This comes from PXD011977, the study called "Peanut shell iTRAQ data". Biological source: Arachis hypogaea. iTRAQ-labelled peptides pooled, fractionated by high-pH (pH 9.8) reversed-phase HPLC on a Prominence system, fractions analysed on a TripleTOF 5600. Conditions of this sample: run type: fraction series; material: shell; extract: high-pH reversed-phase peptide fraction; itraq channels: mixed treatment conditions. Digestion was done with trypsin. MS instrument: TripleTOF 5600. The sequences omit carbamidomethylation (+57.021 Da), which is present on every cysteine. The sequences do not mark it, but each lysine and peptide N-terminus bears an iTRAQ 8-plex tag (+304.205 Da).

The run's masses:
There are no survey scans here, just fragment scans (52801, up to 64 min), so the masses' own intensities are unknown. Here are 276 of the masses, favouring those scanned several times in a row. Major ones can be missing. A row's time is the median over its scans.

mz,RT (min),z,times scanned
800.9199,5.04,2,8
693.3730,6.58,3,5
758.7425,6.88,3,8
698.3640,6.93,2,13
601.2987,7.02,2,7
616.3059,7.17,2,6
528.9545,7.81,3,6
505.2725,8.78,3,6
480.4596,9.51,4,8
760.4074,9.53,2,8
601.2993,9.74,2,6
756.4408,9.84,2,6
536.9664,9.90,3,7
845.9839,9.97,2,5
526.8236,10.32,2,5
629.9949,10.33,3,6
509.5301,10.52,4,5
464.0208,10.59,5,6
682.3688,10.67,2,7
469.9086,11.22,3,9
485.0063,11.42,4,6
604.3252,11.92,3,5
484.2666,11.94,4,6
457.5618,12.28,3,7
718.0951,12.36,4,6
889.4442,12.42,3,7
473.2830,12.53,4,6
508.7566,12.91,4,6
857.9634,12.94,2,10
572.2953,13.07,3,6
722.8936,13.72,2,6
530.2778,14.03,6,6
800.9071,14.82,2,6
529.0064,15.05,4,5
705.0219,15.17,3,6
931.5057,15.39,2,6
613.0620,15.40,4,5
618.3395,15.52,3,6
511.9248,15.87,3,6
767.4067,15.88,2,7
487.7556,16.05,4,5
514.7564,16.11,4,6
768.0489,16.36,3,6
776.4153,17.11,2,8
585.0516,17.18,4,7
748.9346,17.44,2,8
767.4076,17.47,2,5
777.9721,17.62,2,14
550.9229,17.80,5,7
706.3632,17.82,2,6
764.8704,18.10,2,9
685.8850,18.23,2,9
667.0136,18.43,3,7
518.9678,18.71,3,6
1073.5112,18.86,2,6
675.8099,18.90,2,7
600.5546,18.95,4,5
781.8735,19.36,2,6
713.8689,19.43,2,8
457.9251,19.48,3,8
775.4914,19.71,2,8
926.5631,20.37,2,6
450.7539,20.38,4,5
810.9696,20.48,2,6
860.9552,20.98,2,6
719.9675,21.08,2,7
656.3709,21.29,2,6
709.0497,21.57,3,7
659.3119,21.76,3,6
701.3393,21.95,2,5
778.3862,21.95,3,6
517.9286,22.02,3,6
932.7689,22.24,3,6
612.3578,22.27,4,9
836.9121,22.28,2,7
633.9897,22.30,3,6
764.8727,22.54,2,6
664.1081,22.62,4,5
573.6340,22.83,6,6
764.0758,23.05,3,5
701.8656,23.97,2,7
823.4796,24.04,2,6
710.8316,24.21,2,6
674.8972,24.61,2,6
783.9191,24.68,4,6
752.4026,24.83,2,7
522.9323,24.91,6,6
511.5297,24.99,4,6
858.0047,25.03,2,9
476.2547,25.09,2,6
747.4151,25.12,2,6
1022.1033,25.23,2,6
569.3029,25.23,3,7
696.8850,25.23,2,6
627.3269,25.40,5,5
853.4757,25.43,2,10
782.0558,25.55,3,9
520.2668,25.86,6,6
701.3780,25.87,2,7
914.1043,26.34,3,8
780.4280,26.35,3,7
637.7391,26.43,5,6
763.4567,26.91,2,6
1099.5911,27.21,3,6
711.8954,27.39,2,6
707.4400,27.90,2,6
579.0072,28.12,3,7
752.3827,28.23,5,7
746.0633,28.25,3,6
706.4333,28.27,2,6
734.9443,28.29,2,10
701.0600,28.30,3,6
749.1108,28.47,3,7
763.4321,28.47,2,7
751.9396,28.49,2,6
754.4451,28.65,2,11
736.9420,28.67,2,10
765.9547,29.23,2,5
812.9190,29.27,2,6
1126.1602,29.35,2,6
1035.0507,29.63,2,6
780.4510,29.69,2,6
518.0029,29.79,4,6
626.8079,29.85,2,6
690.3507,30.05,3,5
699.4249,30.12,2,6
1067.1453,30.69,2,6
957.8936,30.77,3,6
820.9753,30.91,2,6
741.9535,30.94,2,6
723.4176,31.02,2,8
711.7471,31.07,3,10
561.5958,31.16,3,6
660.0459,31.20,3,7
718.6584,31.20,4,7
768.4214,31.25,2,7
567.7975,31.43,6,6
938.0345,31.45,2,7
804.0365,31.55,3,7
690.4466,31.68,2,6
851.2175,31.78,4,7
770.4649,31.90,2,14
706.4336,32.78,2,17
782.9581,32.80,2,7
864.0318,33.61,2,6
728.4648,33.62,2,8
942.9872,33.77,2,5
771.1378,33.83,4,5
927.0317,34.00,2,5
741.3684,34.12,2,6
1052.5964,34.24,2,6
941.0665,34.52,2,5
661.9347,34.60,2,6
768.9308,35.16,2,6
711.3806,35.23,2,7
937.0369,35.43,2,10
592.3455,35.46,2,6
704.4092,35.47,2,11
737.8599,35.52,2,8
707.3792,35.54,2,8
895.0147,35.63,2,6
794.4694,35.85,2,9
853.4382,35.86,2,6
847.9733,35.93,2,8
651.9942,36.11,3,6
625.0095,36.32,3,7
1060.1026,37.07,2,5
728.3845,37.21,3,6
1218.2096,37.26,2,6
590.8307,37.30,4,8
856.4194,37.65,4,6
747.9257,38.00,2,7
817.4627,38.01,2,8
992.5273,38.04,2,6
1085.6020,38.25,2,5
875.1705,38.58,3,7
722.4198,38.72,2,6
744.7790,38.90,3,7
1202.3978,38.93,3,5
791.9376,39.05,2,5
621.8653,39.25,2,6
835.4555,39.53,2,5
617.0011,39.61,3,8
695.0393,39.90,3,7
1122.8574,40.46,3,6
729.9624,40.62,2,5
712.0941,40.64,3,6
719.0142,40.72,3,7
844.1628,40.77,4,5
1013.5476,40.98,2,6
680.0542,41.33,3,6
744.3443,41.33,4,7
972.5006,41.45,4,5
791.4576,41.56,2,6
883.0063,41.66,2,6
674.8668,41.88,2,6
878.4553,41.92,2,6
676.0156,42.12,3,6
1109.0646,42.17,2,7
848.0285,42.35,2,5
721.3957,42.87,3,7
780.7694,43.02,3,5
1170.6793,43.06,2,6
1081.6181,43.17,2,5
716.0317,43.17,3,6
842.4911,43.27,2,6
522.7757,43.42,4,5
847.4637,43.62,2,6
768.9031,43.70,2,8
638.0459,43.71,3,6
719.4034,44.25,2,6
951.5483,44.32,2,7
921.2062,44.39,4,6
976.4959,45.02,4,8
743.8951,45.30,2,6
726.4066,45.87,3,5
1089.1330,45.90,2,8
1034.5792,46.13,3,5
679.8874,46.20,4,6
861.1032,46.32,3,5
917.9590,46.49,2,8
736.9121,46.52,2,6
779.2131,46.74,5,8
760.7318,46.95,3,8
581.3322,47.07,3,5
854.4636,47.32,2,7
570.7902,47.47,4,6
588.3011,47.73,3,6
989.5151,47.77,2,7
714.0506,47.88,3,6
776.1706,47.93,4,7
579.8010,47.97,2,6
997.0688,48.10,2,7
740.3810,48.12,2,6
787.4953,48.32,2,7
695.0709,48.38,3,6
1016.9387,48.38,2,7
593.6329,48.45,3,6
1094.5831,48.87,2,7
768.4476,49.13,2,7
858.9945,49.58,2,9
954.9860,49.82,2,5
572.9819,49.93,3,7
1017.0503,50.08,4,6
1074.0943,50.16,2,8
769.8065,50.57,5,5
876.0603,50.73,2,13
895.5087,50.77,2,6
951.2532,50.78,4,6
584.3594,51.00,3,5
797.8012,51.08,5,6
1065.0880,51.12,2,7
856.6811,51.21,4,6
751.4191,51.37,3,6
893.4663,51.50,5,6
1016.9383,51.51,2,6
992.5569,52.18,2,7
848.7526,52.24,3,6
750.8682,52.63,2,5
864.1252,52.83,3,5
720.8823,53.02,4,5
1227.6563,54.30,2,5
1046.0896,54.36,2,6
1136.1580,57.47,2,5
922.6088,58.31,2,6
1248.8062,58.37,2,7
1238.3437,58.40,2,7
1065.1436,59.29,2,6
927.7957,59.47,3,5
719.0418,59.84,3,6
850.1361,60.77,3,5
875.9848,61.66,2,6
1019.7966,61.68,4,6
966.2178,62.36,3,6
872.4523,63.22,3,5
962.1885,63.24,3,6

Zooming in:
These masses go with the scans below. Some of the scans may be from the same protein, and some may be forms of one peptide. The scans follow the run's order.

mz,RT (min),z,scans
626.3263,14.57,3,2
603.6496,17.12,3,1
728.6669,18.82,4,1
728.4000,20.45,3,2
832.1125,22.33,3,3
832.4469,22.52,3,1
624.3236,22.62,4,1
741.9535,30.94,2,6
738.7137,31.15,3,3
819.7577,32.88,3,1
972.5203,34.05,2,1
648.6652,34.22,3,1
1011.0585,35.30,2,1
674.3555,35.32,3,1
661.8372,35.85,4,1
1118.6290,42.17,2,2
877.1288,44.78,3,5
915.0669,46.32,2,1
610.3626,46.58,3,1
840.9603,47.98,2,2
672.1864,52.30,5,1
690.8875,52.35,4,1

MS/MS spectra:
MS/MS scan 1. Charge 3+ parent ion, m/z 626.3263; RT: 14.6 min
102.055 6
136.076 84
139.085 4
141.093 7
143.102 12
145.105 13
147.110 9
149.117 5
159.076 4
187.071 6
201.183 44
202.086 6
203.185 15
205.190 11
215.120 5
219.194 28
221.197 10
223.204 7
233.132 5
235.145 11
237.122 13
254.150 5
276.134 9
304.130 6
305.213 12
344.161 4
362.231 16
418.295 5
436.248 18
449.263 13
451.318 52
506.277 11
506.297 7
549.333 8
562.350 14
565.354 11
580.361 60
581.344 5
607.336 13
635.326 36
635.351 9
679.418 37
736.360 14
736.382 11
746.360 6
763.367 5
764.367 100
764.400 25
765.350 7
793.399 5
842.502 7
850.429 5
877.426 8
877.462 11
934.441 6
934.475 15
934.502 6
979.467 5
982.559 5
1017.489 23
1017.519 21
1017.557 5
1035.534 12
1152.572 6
Peak annotations: 451.32 (y1 +K) | 580.36 (y2 +E) | 679.42 (y3 +V) | 842.50 (y4 +Y) | 362.23 (b1 +G) | 449.26 (b2 +S) | 506.30 (b3 +G) | 635.33 (b4 +E) | 764.37 (b5 +E) | 877.46 (b6 +I) | 934.48 (b7 +G) | 1035.53 (b8 +T) | 562.35 (y2-H2O) | 982.56 (y6-H2O) | 746.36 (b5-H2O) | 1017.52 (b8-H2O) | 607.34 (a4) | 159.08 (internal GT) | 187.07 (internal GE) | 102.06 (immonium E) | 136.08 (immonium Y) | 305.21 (intact tag)
Match: GSGEEIGTYVEK
Certainty: secure
Source protein: NADH dehydrogenase [ubiquinone] iron-sulfur protein 1, mitochondrial (Ahy_A03g011295, A0A445DQB8)

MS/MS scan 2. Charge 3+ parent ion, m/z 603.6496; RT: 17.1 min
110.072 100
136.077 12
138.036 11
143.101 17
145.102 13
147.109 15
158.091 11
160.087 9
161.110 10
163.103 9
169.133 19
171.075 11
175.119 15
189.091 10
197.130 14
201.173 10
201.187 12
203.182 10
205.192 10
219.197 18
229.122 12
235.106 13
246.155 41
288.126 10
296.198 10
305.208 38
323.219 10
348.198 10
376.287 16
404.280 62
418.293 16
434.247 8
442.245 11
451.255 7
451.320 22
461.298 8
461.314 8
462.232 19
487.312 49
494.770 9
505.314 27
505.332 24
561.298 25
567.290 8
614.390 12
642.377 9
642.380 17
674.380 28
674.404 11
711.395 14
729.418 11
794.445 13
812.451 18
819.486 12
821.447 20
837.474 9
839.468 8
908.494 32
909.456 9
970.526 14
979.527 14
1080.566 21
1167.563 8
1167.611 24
Peak annotations: 175.12 (y1 +R) | 246.16 (y2 +A) | 462.23 (y4 +SE) | 561.30 (y5 +V) | 674.38 (y6 +L) | 821.45 (y7 +F) | 908.49 (y8 +S) | 979.53 (y9 +A) | 1080.57 (y10 +T) | 1167.61 (y11 +S) | 404.28 (b1 +V) | 505.33 (b2 +T) | 642.38 (b3 +H) | 729.42 (b4 +S) | 451.26 (b6 2+ +TA) | 494.77 (b7 2+ +S) | 158.09 (y1-NH3) | 487.31 (b2-H2O) | 711.40 (b4-H2O) | 812.45 (b5-H2O) | 442.25 (b6-H2O 2+) | 970.53 (b7-H2O) | 376.29 (a1) | 614.39 (a3) | 235.11 (internal SF) | 110.07 (immonium H)
Match: VTHSTASFLVSEAR
Certainty: secure
Source protein: folate gamma-glutamyl hydrolase (Ahy_B08g092264, A0A444Y3F7)

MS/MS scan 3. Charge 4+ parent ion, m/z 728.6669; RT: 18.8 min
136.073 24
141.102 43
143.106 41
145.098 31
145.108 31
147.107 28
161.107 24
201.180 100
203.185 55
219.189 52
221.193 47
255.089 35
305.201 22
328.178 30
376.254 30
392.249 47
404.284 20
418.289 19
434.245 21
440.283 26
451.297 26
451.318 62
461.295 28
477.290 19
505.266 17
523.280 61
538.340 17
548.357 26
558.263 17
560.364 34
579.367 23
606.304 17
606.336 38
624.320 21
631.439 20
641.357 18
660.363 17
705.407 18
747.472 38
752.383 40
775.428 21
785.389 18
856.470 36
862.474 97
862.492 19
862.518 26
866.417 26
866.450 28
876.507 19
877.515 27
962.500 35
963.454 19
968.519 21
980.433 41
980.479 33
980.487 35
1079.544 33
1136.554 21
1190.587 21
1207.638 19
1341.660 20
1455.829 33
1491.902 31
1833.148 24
Peak annotations: 451.32 (y1 +K) | 579.37 (y2 +Q) | 862.49 (y5 +PGE) | 1833.15 (y12) | 392.25 (b1 +S) | 523.28 (b2 +M) | 752.38 (b4 +TQ) | 866.45 (b5 +N) | 980.48 (b6 +N) | 1079.54 (b7 +V) | 1136.55 (b8 +G) | 505.27 (b2-H2O) | 963.45 (b6-NH3) | 1190.59 (b9-NH3) | 631.44 (internal VVK)
Match: SMTQNNVGALVVVKPGEQK
Certainty: secure
Source protein: CBS domain-containing protein (Ahy_B07g087366, A0A444YBV0)

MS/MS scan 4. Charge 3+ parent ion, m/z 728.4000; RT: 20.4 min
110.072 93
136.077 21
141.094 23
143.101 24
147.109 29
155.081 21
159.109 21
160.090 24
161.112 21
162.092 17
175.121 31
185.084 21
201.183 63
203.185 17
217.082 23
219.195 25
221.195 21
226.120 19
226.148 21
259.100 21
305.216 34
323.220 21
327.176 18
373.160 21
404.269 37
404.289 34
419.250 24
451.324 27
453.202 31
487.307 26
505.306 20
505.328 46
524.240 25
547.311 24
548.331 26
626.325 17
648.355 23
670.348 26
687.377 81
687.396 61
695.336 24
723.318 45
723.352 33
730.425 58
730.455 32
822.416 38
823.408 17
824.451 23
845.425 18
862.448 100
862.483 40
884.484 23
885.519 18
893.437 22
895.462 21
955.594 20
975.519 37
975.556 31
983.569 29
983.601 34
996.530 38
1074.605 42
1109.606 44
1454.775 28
Peak annotations: 175.12 (y1 +R) | 687.38 (y6) | 824.45 (y7 +H) | 895.46 (y8 +A) | 996.53 (y9 +T) | 1109.61 (y10 +L) | 419.25 (b1 +N) | 547.31 (b2 +Q) | 648.36 (b3 +T) | 862.45 (b5 +VD) | 975.56 (b6 +L) | 1074.61 (b7 +V) | 670.35 (y6-NH3) | 845.43 (b5-NH3) | 110.07 (immonium H)
Match: NQTVDLVLTAHPTQSVR
Certainty: secure
Source protein: phosphoenolpyruvate carboxylase (Ahy_A03g014768, A0A445DYI0)

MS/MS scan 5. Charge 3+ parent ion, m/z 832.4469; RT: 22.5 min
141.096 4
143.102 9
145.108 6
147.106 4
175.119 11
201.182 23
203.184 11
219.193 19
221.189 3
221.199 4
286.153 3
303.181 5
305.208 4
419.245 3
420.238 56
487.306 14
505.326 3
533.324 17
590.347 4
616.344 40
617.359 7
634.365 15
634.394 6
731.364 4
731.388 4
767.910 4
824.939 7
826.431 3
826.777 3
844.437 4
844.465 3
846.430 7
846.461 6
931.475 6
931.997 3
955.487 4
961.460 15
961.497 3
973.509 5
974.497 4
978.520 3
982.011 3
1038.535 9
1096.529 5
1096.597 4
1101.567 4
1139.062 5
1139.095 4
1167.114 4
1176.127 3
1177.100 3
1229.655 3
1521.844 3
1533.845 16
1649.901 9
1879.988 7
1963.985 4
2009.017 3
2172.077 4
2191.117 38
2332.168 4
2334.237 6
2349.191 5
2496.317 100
Peak annotations: 175.12 (y1 +R) | 303.18 (y2 +Q) | 487.31 (y4 +AL) | 616.34 (y5 +E) | 731.36 (y6 +D) | 844.47 (y7 +L) | 973.51 (y8 +E) | 767.91 (y10 2+ +KQ[Deamidated]) | 931.48 (y13 2+ +PDD) | 982.01 (y14 2+ +T) | 1038.54 (y15 2+ +I) | 420.24 (b1 +D) | 533.32 (b2 +I) | 634.37 (b3 +T) | 846.46 (b5 +PD) | 961.46 (b6 +D) | 826.43 (b9 2+ +KQ[Deamidated]E) | 1879.99 (b11 +LD) | 2009.02 (b12 +E) | 286.15 (y2-NH3) | 955.49 (y8-H2O) | 505.33 (a2) | 826.78 (precursor-NH3 3+)
Match: DITPDDKQ[Deamidated]ELDEALQR
Certainty: uncertain
Runners-up: DITPDDKQELDEALQR selected as M+1, outside chance
Either deamidation, or the instrument picked a heavier isotope.
Source protein: a variant or close relative of phosphoenolpyruvate carboxylase (Ahy_A03g014768, A0A445DYI0)

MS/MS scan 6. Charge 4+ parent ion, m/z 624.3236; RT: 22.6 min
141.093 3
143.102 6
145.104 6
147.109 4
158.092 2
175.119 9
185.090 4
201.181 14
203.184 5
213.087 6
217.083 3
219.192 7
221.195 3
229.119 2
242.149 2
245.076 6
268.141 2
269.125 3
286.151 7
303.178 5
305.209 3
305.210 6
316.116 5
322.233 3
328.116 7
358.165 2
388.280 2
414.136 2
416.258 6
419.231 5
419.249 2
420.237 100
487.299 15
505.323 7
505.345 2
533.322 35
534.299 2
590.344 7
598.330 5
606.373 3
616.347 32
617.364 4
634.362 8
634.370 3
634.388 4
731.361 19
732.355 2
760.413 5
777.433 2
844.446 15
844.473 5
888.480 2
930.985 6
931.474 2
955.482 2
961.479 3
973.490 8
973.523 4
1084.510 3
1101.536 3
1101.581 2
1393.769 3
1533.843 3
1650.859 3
Peak annotations: 175.12 (y1 +R) | 303.18 (y2 +Q) | 416.26 (y3 +L) | 487.30 (y4 +A) | 616.35 (y5 +E) | 731.36 (y6 +D) | 844.45 (y7 +L) | 973.49 (y8 +E) | 1101.54 (y9 +Q) | 1533.84 (y10 +K) | 930.99 (y13 2+ +PDD) | 420.24 (b1 +D) | 533.32 (b2 +I) | 634.37 (b3 +T) | 961.48 (b6 +PDD) | 1393.77 (b7 +K) | 1650.86 (b9 +QE) | 158.09 (y1-NH3) | 286.15 (y2-NH3) | 598.33 (y5-H2O) | 955.48 (y8-H2O) | 1084.51 (y9-NH3) | 931.47 (b11-NH3 2+) | 505.32 (a2) | 606.37 (a3) | 185.09 (internal PD-CO) | 213.09 (internal PD) | 229.12 (internal LD) | 242.15 (internal LQ) | 245.08 (internal DE) | 760.41 (internal PDDK) | 305.21 (intact tag)
Match: DITPDDKQELDEALQR
Certainty: secure
Source protein: a variant or close relative of phosphoenolpyruvate carboxylase (Ahy_A03g014768, A0A445DYI0)

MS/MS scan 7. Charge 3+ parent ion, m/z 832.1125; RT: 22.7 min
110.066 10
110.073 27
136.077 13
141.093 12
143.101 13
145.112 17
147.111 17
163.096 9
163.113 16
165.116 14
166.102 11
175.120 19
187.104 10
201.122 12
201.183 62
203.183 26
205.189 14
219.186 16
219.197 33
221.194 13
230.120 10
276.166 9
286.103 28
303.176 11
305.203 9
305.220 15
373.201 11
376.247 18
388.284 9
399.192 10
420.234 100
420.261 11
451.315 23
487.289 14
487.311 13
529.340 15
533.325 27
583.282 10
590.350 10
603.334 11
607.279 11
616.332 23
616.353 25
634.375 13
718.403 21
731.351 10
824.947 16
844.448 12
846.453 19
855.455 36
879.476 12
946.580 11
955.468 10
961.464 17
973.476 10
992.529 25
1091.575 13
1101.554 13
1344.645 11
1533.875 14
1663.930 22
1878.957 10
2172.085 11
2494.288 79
Same neutral mass as scan 6, in a different charge state and at about the same time. Shared peaks include that scan's b6, y1, y2, y5, y7, y8, y9 and y10.
Peak annotations: 175.12 (y1 +R) | 303.18 (y2 +Q) | 616.33 (y5 +EAL) | 844.45 (y7 +LD) | 973.48 (y8 +E) | 1101.55 (y9 +Q) | 1533.88 (y10 +K) | 824.95 (y11 2+ +D) | 420.23 (b1 +D) | 533.33 (b2 +I) | 634.38 (b3 +T) | 846.45 (b5 +PD) | 961.46 (b6 +D) | 1878.96 (b11) | 955.47 (y8-H2O) | 616.35 (b3-H2O)
Match: DITPDDKQELDEALQR
Certainty: secure
Source protein: a variant or close relative of phosphoenolpyruvate carboxylase (Ahy_A03g014768, A0A445DYI0)

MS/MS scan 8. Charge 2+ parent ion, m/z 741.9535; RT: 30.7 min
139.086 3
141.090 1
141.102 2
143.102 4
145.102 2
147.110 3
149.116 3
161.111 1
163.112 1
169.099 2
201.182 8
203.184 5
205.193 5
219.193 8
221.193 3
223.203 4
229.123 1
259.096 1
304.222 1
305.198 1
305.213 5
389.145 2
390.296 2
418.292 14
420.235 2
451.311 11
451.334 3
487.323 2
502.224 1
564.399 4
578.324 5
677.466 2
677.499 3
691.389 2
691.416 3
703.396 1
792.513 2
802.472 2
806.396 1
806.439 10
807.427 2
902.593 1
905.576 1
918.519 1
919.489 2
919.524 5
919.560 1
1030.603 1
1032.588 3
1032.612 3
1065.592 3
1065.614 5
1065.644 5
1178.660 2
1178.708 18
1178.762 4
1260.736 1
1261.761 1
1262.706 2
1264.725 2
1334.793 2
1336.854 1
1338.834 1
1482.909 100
Peak annotations: 451.31 (y1 +K) | 564.40 (y2 +L) | 677.50 (y3 +I) | 792.51 (y4 +D) | 1065.61 (y6 +CL) | 418.29 (b1 +I) | 578.32 (b2 +C) | 691.42 (b3 +L) | 806.44 (b4 +D) | 919.52 (b5 +I) | 1032.61 (b6 +L) | 390.30 (a1) | 1482.91 (precursor) | 305.21 (intact tag)
Match: ICLDILK
Certainty: favoured
Runners-up: ICLEVLK, outside chance
The fragments do not clearly separate these candidates.
Source protein: UBC core domain-containing protein (Ahy_B01g051582, A0A445AMH7), if the peptide is right

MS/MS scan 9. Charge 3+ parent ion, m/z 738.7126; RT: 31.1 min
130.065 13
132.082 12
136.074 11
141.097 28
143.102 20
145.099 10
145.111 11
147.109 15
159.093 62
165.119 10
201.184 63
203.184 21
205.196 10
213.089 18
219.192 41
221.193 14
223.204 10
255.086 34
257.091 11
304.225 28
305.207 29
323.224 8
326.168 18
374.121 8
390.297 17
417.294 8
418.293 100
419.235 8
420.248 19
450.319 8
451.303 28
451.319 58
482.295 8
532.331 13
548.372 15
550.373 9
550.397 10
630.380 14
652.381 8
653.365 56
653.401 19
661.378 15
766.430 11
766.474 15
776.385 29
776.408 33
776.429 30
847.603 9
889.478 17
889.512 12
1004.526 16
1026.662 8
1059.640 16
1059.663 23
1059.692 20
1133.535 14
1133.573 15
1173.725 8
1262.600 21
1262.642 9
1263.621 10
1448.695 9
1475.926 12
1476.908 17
Peak annotations: 451.32 (y1 +K) | 653.37 (y3 +SD) | 766.47 (y4 +I) | 418.29 (b1 +L) | 532.33 (b2 +N) | 661.38 (b3 +E) | 776.41 (b4 +D) | 889.48 (b5 +I) | 1004.53 (b6 +N[Deamidated]) | 1133.57 (b7 +E) | 1262.60 (b8 +E) | 1448.70 (b9 +W) | 390.30 (a1) | 374.12 (internal N[Deamidated]EE) | 159.09 (immonium W)
Match: LNEDIN[Deamidated]EEWISDK
Certainty: secure
Source protein: NADH dehydrogenase [ubiquinone] iron-sulfur protein 1, mitochondrial (Ahy_A03g011295, A0A445DQB8)

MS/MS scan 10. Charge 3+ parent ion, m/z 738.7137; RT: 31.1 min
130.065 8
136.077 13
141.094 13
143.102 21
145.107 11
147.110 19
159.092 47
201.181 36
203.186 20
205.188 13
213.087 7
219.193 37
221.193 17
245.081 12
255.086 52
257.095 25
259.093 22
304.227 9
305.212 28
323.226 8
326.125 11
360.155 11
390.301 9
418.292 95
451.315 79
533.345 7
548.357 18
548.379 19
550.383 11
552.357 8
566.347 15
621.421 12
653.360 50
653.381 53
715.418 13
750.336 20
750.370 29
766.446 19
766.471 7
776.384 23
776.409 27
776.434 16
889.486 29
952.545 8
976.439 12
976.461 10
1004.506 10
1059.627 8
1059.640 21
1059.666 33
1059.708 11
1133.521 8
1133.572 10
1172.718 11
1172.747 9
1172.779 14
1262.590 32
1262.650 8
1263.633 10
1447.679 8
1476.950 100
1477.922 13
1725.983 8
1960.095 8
The same precursor as scan 9 and at about the same time. Shared peaks include scan 9's b1, b4, b5, b6, b7, b8, y1 and y4.
Peak annotations: 451.32 (y1 +K) | 566.35 (y2 +D) | 653.38 (y3 +S) | 766.47 (y4 +I) | 952.55 (y5 +W) | 418.29 (b1 +L) | 776.41 (b4 +NED) | 889.49 (b5 +I) | 1004.51 (b6 +N[Deamidated]) | 1133.57 (b7 +E) | 1262.59 (b8 +E) | 390.30 (a1) | 159.09 (immonium W) | 305.21 (intact tag)
Match: LNEDIN[Deamidated]EEWISDK
Certainty: secure
Source protein: NADH dehydrogenase [ubiquinone] iron-sulfur protein 1, mitochondrial (Ahy_A03g011295, A0A445DQB8)

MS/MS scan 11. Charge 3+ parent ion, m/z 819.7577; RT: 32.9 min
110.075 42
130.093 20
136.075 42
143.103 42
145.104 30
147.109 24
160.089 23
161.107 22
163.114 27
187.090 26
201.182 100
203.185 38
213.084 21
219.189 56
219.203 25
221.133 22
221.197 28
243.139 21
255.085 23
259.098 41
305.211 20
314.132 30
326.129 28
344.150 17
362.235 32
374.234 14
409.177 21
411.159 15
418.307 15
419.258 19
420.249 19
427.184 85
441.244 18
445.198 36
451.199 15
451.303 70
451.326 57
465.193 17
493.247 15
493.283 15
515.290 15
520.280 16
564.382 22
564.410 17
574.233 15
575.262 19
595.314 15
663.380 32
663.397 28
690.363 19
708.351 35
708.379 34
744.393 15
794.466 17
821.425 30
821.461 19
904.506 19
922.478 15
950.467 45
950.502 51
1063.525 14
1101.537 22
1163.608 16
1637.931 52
Peak annotations: 451.33 (y1 +K) | 564.41 (y2 +L) | 794.47 (y4 +DD) | 362.24 (b1 +G) | 493.28 (b2 +M) | 708.38 (b4 +SQ) | 821.46 (b5 +L) | 950.50 (b6 +E) | 904.51 (y5-H2O) | 690.36 (b4-H2O)
Match: GMSQLELEDEVQDDLK
Certainty: secure
Source protein: Coatomer subunit beta (Ahy_B09g094594, A0A444XBN7)

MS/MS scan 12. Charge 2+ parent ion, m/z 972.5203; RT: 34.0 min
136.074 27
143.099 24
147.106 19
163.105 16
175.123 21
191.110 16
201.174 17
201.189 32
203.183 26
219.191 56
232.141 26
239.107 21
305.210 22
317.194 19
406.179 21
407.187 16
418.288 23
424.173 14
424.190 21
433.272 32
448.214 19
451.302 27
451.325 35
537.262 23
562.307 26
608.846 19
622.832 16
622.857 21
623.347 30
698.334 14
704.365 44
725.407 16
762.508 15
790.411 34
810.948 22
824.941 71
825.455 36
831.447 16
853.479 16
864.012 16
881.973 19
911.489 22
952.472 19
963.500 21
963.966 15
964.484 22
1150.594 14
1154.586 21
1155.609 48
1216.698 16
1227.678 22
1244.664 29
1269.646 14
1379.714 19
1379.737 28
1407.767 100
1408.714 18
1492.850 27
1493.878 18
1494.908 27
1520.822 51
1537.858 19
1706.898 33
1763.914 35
Peak annotations: 239.11 (y2 +GY) | 424.19 (y4 +QG) | 537.26 (y5 +I) | 1154.59 (y10) | 1269.65 (y11 +D) | 433.27 (b1 +Q) | 562.31 (b2 +E) | 790.41 (b4 +LD) | 622.86 (b8 2+) | 1407.77 (b9 +Y) | 1520.82 (b10 +I) | 824.94 (b11 2+ +Q) | 853.48 (b12 2+ +G) | 881.97 (b13 2+ +G) | 1227.68 (b8-NH3) | 1492.85 (a10) | 963.50 (precursor-H2O 2+) | 136.07 (immonium Y) | 305.21 (intact tag)
Match: QELDRLNAYIQGGY
Certainty: secure
Source protein: CBS domain-containing protein (Ahy_B07g087366, A0A444YBV0)

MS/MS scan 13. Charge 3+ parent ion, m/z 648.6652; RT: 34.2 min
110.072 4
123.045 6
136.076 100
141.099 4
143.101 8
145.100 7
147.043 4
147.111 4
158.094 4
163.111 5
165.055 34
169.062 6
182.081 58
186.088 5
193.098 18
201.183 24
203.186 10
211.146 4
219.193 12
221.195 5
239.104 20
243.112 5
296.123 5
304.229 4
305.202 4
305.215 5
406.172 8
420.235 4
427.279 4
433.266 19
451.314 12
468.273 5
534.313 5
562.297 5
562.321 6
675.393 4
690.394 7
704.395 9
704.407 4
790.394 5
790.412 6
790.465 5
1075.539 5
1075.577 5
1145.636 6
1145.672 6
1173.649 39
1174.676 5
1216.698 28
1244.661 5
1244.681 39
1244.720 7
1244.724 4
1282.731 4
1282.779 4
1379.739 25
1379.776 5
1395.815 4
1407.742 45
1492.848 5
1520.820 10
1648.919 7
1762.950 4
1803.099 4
The same neutral mass as scan 12, in a different charge state and at about the same time. Recurring here: scan 12's b1, b2, b4, b9, b10 and y2.
Peak annotations: 182.08 (y1 +Y) | 239.10 (y2 +G) | 296.12 (y3 +G) | 433.27 (b1 +Q) | 562.32 (b2 +E) | 675.39 (b3 +L) | 790.41 (b4 +D) | 1173.65 (b7 +RLN) | 1244.68 (b8 +A) | 1407.74 (b9 +Y) | 1520.82 (b10 +I) | 1648.92 (b11 +Q) | 1762.95 (b13 +GG) | 406.17 (y4-H2O) | 534.31 (a2) | 1216.70 (a8) | 158.09 (internal NA-CO) | 186.09 (internal NA) | 136.08 (immonium Y)
Match: QELDRLNAYIQGGY
Certainty: secure
Source protein: CBS domain-containing protein (Ahy_B07g087366, A0A444YBV0)

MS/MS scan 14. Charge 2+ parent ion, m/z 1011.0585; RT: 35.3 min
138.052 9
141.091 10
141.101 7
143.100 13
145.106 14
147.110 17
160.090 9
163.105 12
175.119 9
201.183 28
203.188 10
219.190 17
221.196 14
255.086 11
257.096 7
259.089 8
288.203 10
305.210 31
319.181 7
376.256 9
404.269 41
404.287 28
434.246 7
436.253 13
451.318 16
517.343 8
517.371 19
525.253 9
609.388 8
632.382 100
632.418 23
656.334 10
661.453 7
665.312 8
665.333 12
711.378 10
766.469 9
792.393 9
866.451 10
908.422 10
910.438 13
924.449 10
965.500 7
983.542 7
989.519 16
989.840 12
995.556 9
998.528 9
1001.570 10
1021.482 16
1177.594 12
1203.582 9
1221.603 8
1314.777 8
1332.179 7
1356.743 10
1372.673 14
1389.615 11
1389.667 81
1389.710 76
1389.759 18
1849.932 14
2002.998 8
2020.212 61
Peak annotations: 175.12 (y1 +R) | 665.31 (y7) | 908.42 (y9 +QD) | 1021.48 (y10 +L) | 1221.60 (y12 +SI) | 1389.71 (y14 +PA) | 404.29 (b1 +V) | 517.37 (b2 +I) | 632.38 (b3 +D) | 1356.74 (b10) | 1203.58 (y12-H2O) | 1372.67 (y14-NH3) | 305.21 (intact tag)
Match: VIDPASILQDTSASGSR
Certainty: secure
Source protein: Protein FAM91A1 (Ahy_A04g021560, A0A445DKT4)

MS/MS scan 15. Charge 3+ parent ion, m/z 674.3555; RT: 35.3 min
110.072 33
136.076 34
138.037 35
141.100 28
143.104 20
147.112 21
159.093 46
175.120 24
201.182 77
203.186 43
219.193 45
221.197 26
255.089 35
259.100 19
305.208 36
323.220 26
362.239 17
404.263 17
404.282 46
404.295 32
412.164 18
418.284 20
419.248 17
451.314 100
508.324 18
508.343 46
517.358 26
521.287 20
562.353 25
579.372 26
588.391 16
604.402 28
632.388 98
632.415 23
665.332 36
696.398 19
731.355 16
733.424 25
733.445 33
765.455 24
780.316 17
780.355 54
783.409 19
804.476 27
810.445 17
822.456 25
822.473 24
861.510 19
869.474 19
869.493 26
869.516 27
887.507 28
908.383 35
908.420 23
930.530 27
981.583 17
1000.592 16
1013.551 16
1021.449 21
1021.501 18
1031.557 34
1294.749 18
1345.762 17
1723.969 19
The same neutral mass as scan 14, in a different charge state and at about the same time. Recurring here: that scan's b1, b2, b3, y1, y9 and y10.
Peak annotations: 175.12 (y1 +R) | 665.33 (y7) | 780.36 (y8 +D) | 908.42 (y9 +Q) | 1021.50 (y10 +L) | 404.28 (b1 +V) | 517.36 (b2 +I) | 632.39 (b3 +D) | 887.51 (b6 +PAS) | 1000.59 (b7 +I) | 869.49 (b6-H2O) | 604.40 (a3)
Match: VIDPASILQDTSASGSR
Certainty: secure
Source protein: Protein FAM91A1 (Ahy_A04g021560, A0A445DKT4)

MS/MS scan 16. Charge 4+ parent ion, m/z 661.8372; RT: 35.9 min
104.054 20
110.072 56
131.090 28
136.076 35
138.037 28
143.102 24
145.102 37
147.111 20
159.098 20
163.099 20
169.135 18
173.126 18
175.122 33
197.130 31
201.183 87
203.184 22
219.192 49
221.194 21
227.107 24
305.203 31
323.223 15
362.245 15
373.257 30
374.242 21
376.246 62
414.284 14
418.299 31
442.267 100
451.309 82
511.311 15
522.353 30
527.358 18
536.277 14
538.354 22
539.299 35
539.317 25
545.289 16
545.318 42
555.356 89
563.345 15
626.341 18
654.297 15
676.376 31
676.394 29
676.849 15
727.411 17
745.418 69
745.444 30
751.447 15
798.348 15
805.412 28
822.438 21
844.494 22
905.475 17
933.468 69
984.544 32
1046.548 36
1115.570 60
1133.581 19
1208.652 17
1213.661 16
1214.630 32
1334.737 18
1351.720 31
Peak annotations: 175.12 (y1 +R) | 373.26 (y3 +VV) | 745.42 (y7) | 844.49 (y8 +V) | 442.27 (b1 +H) | 555.36 (b2 +I) | 376.25 (b4 2+ +PV) | 1208.65 (b8) | 676.85 (b10 2+ +SG) | 727.41 (y7-H2O) | 984.54 (y10-CH4SO) | 414.28 (a1) | 527.36 (a2) | 104.05 (immonium M) | 110.07 (immonium H)
Match: HIPVINDDSGMIGM[Oxidation]VSIGDVVR
Certainty: uncertain
Runners-up: HIPVINDDSGM[Oxidation]IGMVSIGDVVR, outside chance
The site of the modification is ambiguous.
Source protein: CBS domain-containing protein (Ahy_B07g087366, A0A444YBV0)

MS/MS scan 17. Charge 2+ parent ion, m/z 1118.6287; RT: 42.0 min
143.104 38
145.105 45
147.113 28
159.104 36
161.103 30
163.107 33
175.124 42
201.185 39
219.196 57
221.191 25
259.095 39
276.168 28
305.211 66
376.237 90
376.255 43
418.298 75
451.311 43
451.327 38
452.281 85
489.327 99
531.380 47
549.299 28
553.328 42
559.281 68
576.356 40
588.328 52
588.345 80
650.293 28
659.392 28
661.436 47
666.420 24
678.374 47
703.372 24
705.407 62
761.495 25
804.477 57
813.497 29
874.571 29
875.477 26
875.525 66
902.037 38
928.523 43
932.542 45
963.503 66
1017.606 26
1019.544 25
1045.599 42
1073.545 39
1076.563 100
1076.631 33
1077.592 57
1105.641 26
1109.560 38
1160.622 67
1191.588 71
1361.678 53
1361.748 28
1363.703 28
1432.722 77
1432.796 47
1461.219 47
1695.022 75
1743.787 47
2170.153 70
Peak annotations: 588.35 (y6) | 703.37 (y7 +D) | 963.50 (y9 +PY) | 1076.56 (y10 +L) | 1191.59 (y11 +D) | 1432.72 (y14 +AGI) | 376.26 (b1 +A) | 489.33 (b2 +L) | 576.36 (b3 +S) | 705.41 (b4 +E) | 804.48 (b5 +V) | 875.53 (b6 +A) | 932.54 (b7 +G) | 1045.60 (b8 +I) | 305.21 (intact tag)
Match: ALSEVAGIDLPYDSVGAVR
Certainty: secure
Source protein: NADH dehydrogenase [ubiquinone] iron-sulfur protein 1, mitochondrial (Ahy_A03g011295, A0A445DQB8)

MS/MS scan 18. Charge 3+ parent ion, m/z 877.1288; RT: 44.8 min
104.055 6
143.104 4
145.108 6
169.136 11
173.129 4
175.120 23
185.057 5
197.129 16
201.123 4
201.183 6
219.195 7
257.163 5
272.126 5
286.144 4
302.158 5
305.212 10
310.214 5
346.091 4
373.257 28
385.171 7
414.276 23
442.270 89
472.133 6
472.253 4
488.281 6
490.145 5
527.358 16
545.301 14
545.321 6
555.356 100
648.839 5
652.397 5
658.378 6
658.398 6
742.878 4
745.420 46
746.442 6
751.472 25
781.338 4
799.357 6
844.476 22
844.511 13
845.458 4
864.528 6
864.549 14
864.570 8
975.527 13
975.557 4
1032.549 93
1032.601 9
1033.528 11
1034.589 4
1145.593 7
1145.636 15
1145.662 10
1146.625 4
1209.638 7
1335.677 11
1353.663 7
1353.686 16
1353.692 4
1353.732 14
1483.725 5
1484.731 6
Peak annotations: 175.12 (y1 +R) | 373.26 (y3 +VV) | 488.28 (y4 +D) | 545.30 (y5 +G) | 658.40 (y6 +I) | 745.42 (y7 +S) | 844.48 (y8 +V) | 975.53 (y9 +M) | 1032.55 (y10 +G) | 1145.64 (y11 +I) | 442.27 (b1 +H) | 555.36 (b2 +I) | 652.40 (b3 +P) | 751.47 (b4 +V) | 864.57 (b5 +I) | 1209.64 (b8 +N[Deamidated]DD) | 648.84 (b9 2+ +S) | 1353.69 (b10 +G) | 1484.73 (b11 +M) | 742.88 (b11 2+) | 257.16 (y2-NH3) | 1335.68 (b10-H2O) | 414.28 (a1) | 527.36 (a2) | 173.13 (internal SI-CO) | 197.13 (internal PV) | 201.12 (internal SI) | 310.21 (internal IPV) | 104.06 (immonium M) | 305.21 (intact tag)
Match: HIPVIN[Deamidated]DDSGMIGMVSIGDVVR
Certainty: probable
Source protein: CBS domain-containing protein (Ahy_B07g087366, A0A444YBV0)

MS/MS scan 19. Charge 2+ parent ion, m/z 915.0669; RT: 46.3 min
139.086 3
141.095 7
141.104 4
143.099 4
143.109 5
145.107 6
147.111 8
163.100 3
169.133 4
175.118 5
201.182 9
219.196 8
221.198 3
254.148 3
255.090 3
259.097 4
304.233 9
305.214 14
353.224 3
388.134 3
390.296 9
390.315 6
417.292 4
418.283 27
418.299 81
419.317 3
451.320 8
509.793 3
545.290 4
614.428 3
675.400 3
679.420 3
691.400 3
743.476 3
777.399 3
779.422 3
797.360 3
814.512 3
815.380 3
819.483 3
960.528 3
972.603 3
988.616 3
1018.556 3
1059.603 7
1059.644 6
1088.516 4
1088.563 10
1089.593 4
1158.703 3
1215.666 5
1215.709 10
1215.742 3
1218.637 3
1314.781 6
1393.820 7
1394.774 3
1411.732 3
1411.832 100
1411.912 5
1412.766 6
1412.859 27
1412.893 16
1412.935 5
Peak annotations: 175.12 (y1 +R) | 743.48 (y7) | 814.51 (y8 +A) | 972.60 (y10 +GT) | 1059.60 (y11 +S) | 1158.70 (y12 +V) | 1215.71 (y13 +G) | 1314.78 (y14 +V) | 1411.83 (y15 +P) | 418.30 (b1 +I) | 614.43 (b3 +PV) | 1393.82 (y15-H2O) | 1394.77 (y15-NH3) | 390.30 (a1) | 305.21 (intact tag)
Match: IPVGVSGTALAASLLR
Certainty: secure
Source protein: Uncharacterized protein (Ahy_A06g028755, A0A445CRR2)

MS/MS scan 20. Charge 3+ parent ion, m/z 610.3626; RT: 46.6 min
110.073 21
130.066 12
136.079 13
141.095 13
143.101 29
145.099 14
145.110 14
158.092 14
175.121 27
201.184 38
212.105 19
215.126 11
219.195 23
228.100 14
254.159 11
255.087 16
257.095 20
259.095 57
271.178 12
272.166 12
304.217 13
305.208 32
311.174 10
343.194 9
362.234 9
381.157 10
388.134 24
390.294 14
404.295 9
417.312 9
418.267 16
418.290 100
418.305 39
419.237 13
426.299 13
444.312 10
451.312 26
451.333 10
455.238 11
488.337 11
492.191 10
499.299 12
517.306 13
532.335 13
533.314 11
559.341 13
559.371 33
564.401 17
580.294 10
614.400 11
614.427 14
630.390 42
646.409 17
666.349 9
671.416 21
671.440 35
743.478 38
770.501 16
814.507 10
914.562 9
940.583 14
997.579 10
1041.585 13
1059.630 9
Same neutral mass as scan 19, at another charge and at about the same time. The peaks in common include scan 19's b1, b3, y1, y7 and y8.
Peak annotations: 175.12 (y1 +R) | 630.39 (y6) | 743.48 (y7 +L) | 814.51 (y8 +A) | 1059.63 (y11 +SGT) | 418.29 (b1 +I) | 614.43 (b3 +PV) | 671.44 (b4 +G) | 770.50 (b5 +V) | 914.56 (b7 +SG) | 158.09 (y1-NH3) | 271.18 (y2-NH3) | 1041.59 (y11-H2O) | 997.58 (b8-H2O) | 390.29 (a1)
Match: IPVGVSGTALAASLLR
Certainty: secure
Source protein: Uncharacterized protein (Ahy_A06g028755, A0A445CRR2)

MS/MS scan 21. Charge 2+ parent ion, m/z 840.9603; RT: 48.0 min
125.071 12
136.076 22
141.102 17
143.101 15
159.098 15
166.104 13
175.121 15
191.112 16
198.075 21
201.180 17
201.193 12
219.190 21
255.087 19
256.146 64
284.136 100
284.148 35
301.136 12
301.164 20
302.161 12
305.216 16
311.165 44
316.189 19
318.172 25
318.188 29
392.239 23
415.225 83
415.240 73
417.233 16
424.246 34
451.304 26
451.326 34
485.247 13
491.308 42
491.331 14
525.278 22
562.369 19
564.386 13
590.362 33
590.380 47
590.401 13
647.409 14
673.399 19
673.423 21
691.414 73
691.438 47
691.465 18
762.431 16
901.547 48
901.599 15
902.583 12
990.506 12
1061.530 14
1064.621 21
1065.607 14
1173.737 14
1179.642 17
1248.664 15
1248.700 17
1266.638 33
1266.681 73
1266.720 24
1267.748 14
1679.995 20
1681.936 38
Peak annotations: 318.19 (y2 +WL) | 415.24 (y3 +P) | 990.51 (y8) | 392.24 (b1 +S) | 491.31 (b2 +V) | 590.38 (b3 +V) | 691.44 (b4 +T) | 1064.62 (b7 +PIY) | 1179.64 (b8 +D) | 1266.68 (b9 +S) | 673.42 (b4-H2O) | 1248.66 (b9-H2O) | 136.08 (immonium Y)
Match: SVVTPIYDSPWL
Certainty: secure
Source protein: Aldehyde dehydrogenase 1 (Ahy_A03g014345, A0A445DXH3)

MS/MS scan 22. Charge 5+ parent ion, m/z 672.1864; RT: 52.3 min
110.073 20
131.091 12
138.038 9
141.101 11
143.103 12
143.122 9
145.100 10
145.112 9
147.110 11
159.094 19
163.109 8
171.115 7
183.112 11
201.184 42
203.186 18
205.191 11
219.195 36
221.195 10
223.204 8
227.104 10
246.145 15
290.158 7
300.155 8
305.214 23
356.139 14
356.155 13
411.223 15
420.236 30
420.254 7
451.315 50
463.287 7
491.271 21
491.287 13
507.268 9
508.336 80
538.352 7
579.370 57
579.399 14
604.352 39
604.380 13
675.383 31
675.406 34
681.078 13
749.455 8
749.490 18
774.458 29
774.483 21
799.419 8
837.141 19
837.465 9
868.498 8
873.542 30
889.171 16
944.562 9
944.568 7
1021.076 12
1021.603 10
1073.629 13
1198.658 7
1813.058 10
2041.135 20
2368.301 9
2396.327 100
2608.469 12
Peak annotations: 451.32 (y1 +K) | 508.34 (y2 +G) | 579.37 (y3 +A) | 749.49 (y5 +GI) | 420.24 (b1 +D) | 491.27 (b2 +A) | 604.35 (b3 +L) | 675.41 (b4 +A) | 774.46 (b5 +V) | 873.54 (b6 +V) | 944.57 (b7 +A) | 1073.63 (b8 +E) | 1813.06 (b12) | 681.08 (b14 3+ +VE) | 2396.33 (b17 +PEE) | 1198.66 (b17 2+) | 837.14 (b18 3+ +I) | 2608.47 (b19 +V) | 889.17 (b20 3+ +G) | 463.29 (a2) | 227.10 (internal EP) | 300.16 (internal VAE) | 110.07 (immonium H) | 305.21 (intact tag)
Match: DALAVVAEVAHKVEPEEIVGIAGK
Certainty: secure
Source protein: a variant or close relative of NADH dehydrogenase [ubiquinone] iron-sulfur protein 1, mitochondrial (Ahy_A03g011295, A0A445DQB8)

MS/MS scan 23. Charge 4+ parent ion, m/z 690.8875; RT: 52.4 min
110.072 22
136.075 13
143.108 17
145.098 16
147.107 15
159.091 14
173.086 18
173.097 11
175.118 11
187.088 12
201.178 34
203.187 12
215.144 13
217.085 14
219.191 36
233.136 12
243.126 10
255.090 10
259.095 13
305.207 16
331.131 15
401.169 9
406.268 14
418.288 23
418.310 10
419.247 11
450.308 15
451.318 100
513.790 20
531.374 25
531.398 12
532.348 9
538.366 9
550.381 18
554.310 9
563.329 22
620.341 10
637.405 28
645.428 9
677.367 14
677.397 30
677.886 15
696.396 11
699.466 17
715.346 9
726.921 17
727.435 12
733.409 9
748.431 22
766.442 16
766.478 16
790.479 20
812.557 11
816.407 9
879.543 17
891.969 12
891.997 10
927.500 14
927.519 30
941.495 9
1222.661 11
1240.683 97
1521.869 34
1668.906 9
Peak annotations: 451.32 (y1 +K) | 550.38 (y2 +V) | 879.54 (y5 +IES) | 927.52 (b6) | 513.79 (b7 2+ +V) | 563.33 (b8 2+ +V) | 1240.68 (b9 +D) | 726.92 (b11 2+ +LV) | 1668.91 (b13 +SE) | 891.97 (b14 2+ +N) | 1222.66 (b9-H2O) | 1521.87 (b12-H2O) | 110.07 (immonium H)
Match: TLGVDHVVDLVSENVIESVK
Certainty: secure
Source protein: Enoyl reductase (ER) domain-containing protein (Ahy_A10g048848, A0A445B632)

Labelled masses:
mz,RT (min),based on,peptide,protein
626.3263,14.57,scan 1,GSGEEIGTYVEK,"NADH dehydrogenase [ubiquinone] iron-sulfur protein 1, mitochondrial (A0A445DQB8)"
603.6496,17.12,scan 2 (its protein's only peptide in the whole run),VTHSTASFLVSEAR,folate gamma-glutamyl hydrolase (A0A444Y3F7) (rests on one peptide)
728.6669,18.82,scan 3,SMTQNNVGALVVVKPGEQK,CBS domain-containing protein (A0A444YBV0)
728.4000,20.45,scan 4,NQTVDLVLTAHPTQSVR,phosphoenolpyruvate carboxylase (A0A445DYI0)
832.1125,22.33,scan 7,DITPDDKQELDEALQR,a variant or close relative of phosphoenolpyruvate carboxylase (A0A445DYI0)
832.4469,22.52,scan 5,DITPDDKQ[Deamidated]ELDEALQR (uncertain),a variant or close relative of phosphoenolpyruvate carboxylase (A0A445DYI0)
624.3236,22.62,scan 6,DITPDDKQELDEALQR,a variant or close relative of phosphoenolpyruvate carboxylase (A0A445DYI0)
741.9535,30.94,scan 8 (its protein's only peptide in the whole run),ICLDILK (uncertain),"UBC core domain-containing protein (A0A445AMH7), if the peptide is right (rests on one peptide)"
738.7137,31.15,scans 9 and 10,LNEDIN[Deamidated]EEWISDK,"NADH dehydrogenase [ubiquinone] iron-sulfur protein 1, mitochondrial (A0A445DQB8)"
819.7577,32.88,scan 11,GMSQLELEDEVQDDLK,Coatomer subunit beta (A0A444XBN7)
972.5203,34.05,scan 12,QELDRLNAYIQGGY,CBS domain-containing protein (A0A444YBV0)
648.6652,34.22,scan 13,QELDRLNAYIQGGY,CBS domain-containing protein (A0A444YBV0)
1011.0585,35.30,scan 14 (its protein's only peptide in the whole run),VIDPASILQDTSASGSR,Protein FAM91A1 (A0A445DKT4) (rests on one peptide)
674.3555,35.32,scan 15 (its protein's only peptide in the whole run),VIDPASILQDTSASGSR,Protein FAM91A1 (A0A445DKT4) (rests on one peptide)
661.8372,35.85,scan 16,HIPVINDDSGMIGM[Oxidation]VSIGDVVR (site uncertain),CBS domain-containing protein (A0A444YBV0)
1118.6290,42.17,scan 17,ALSEVAGIDLPYDSVGAVR,"NADH dehydrogenase [ubiquinone] iron-sulfur protein 1, mitochondrial (A0A445DQB8)"
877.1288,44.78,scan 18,HIPVIN[Deamidated]DDSGMIGMVSIGDVVR,CBS domain-containing protein (A0A444YBV0)
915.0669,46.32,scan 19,IPVGVSGTALAASLLR,Uncharacterized protein (A0A445CRR2)
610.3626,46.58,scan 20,IPVGVSGTALAASLLR,Uncharacterized protein (A0A445CRR2)
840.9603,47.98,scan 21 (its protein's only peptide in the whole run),SVVTPIYDSPWL,Aldehyde dehydrogenase 1 (A0A445DXH3) (rests on one peptide)
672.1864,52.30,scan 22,DALAVVAEVAHKVEPEEIVGIAGK,"a variant or close relative of NADH dehydrogenase [ubiquinone] iron-sulfur protein 1, mitochondrial (A0A445DQB8)"
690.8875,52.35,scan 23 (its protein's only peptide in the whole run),TLGVDHVVDLVSENVIESVK,Enoyl reductase (ER) domain-containing protein (A0A445B632) (rests on one peptide)

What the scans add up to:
- Scans 1, 9, 10, 17 and 22: 4 peptides of NADH dehydrogenase [ubiquinone] iron-sulfur protein 1, mitochondrial (Ahy_A03g011295, A0A445DQB8) or of its close relatives.
- Scans 3, 12, 13, 16 and 18: 3 peptides of CBS domain-containing protein (Ahy_B07g087366, A0A444YBV0). These scans cover residues 86-104, 164-185 and 193-206 of its 206 residues.
- Scans 4, 5, 6 and 7: 2 peptides of phosphoenolpyruvate carboxylase (Ahy_A03g014768, A0A445DYI0) or of its close relatives.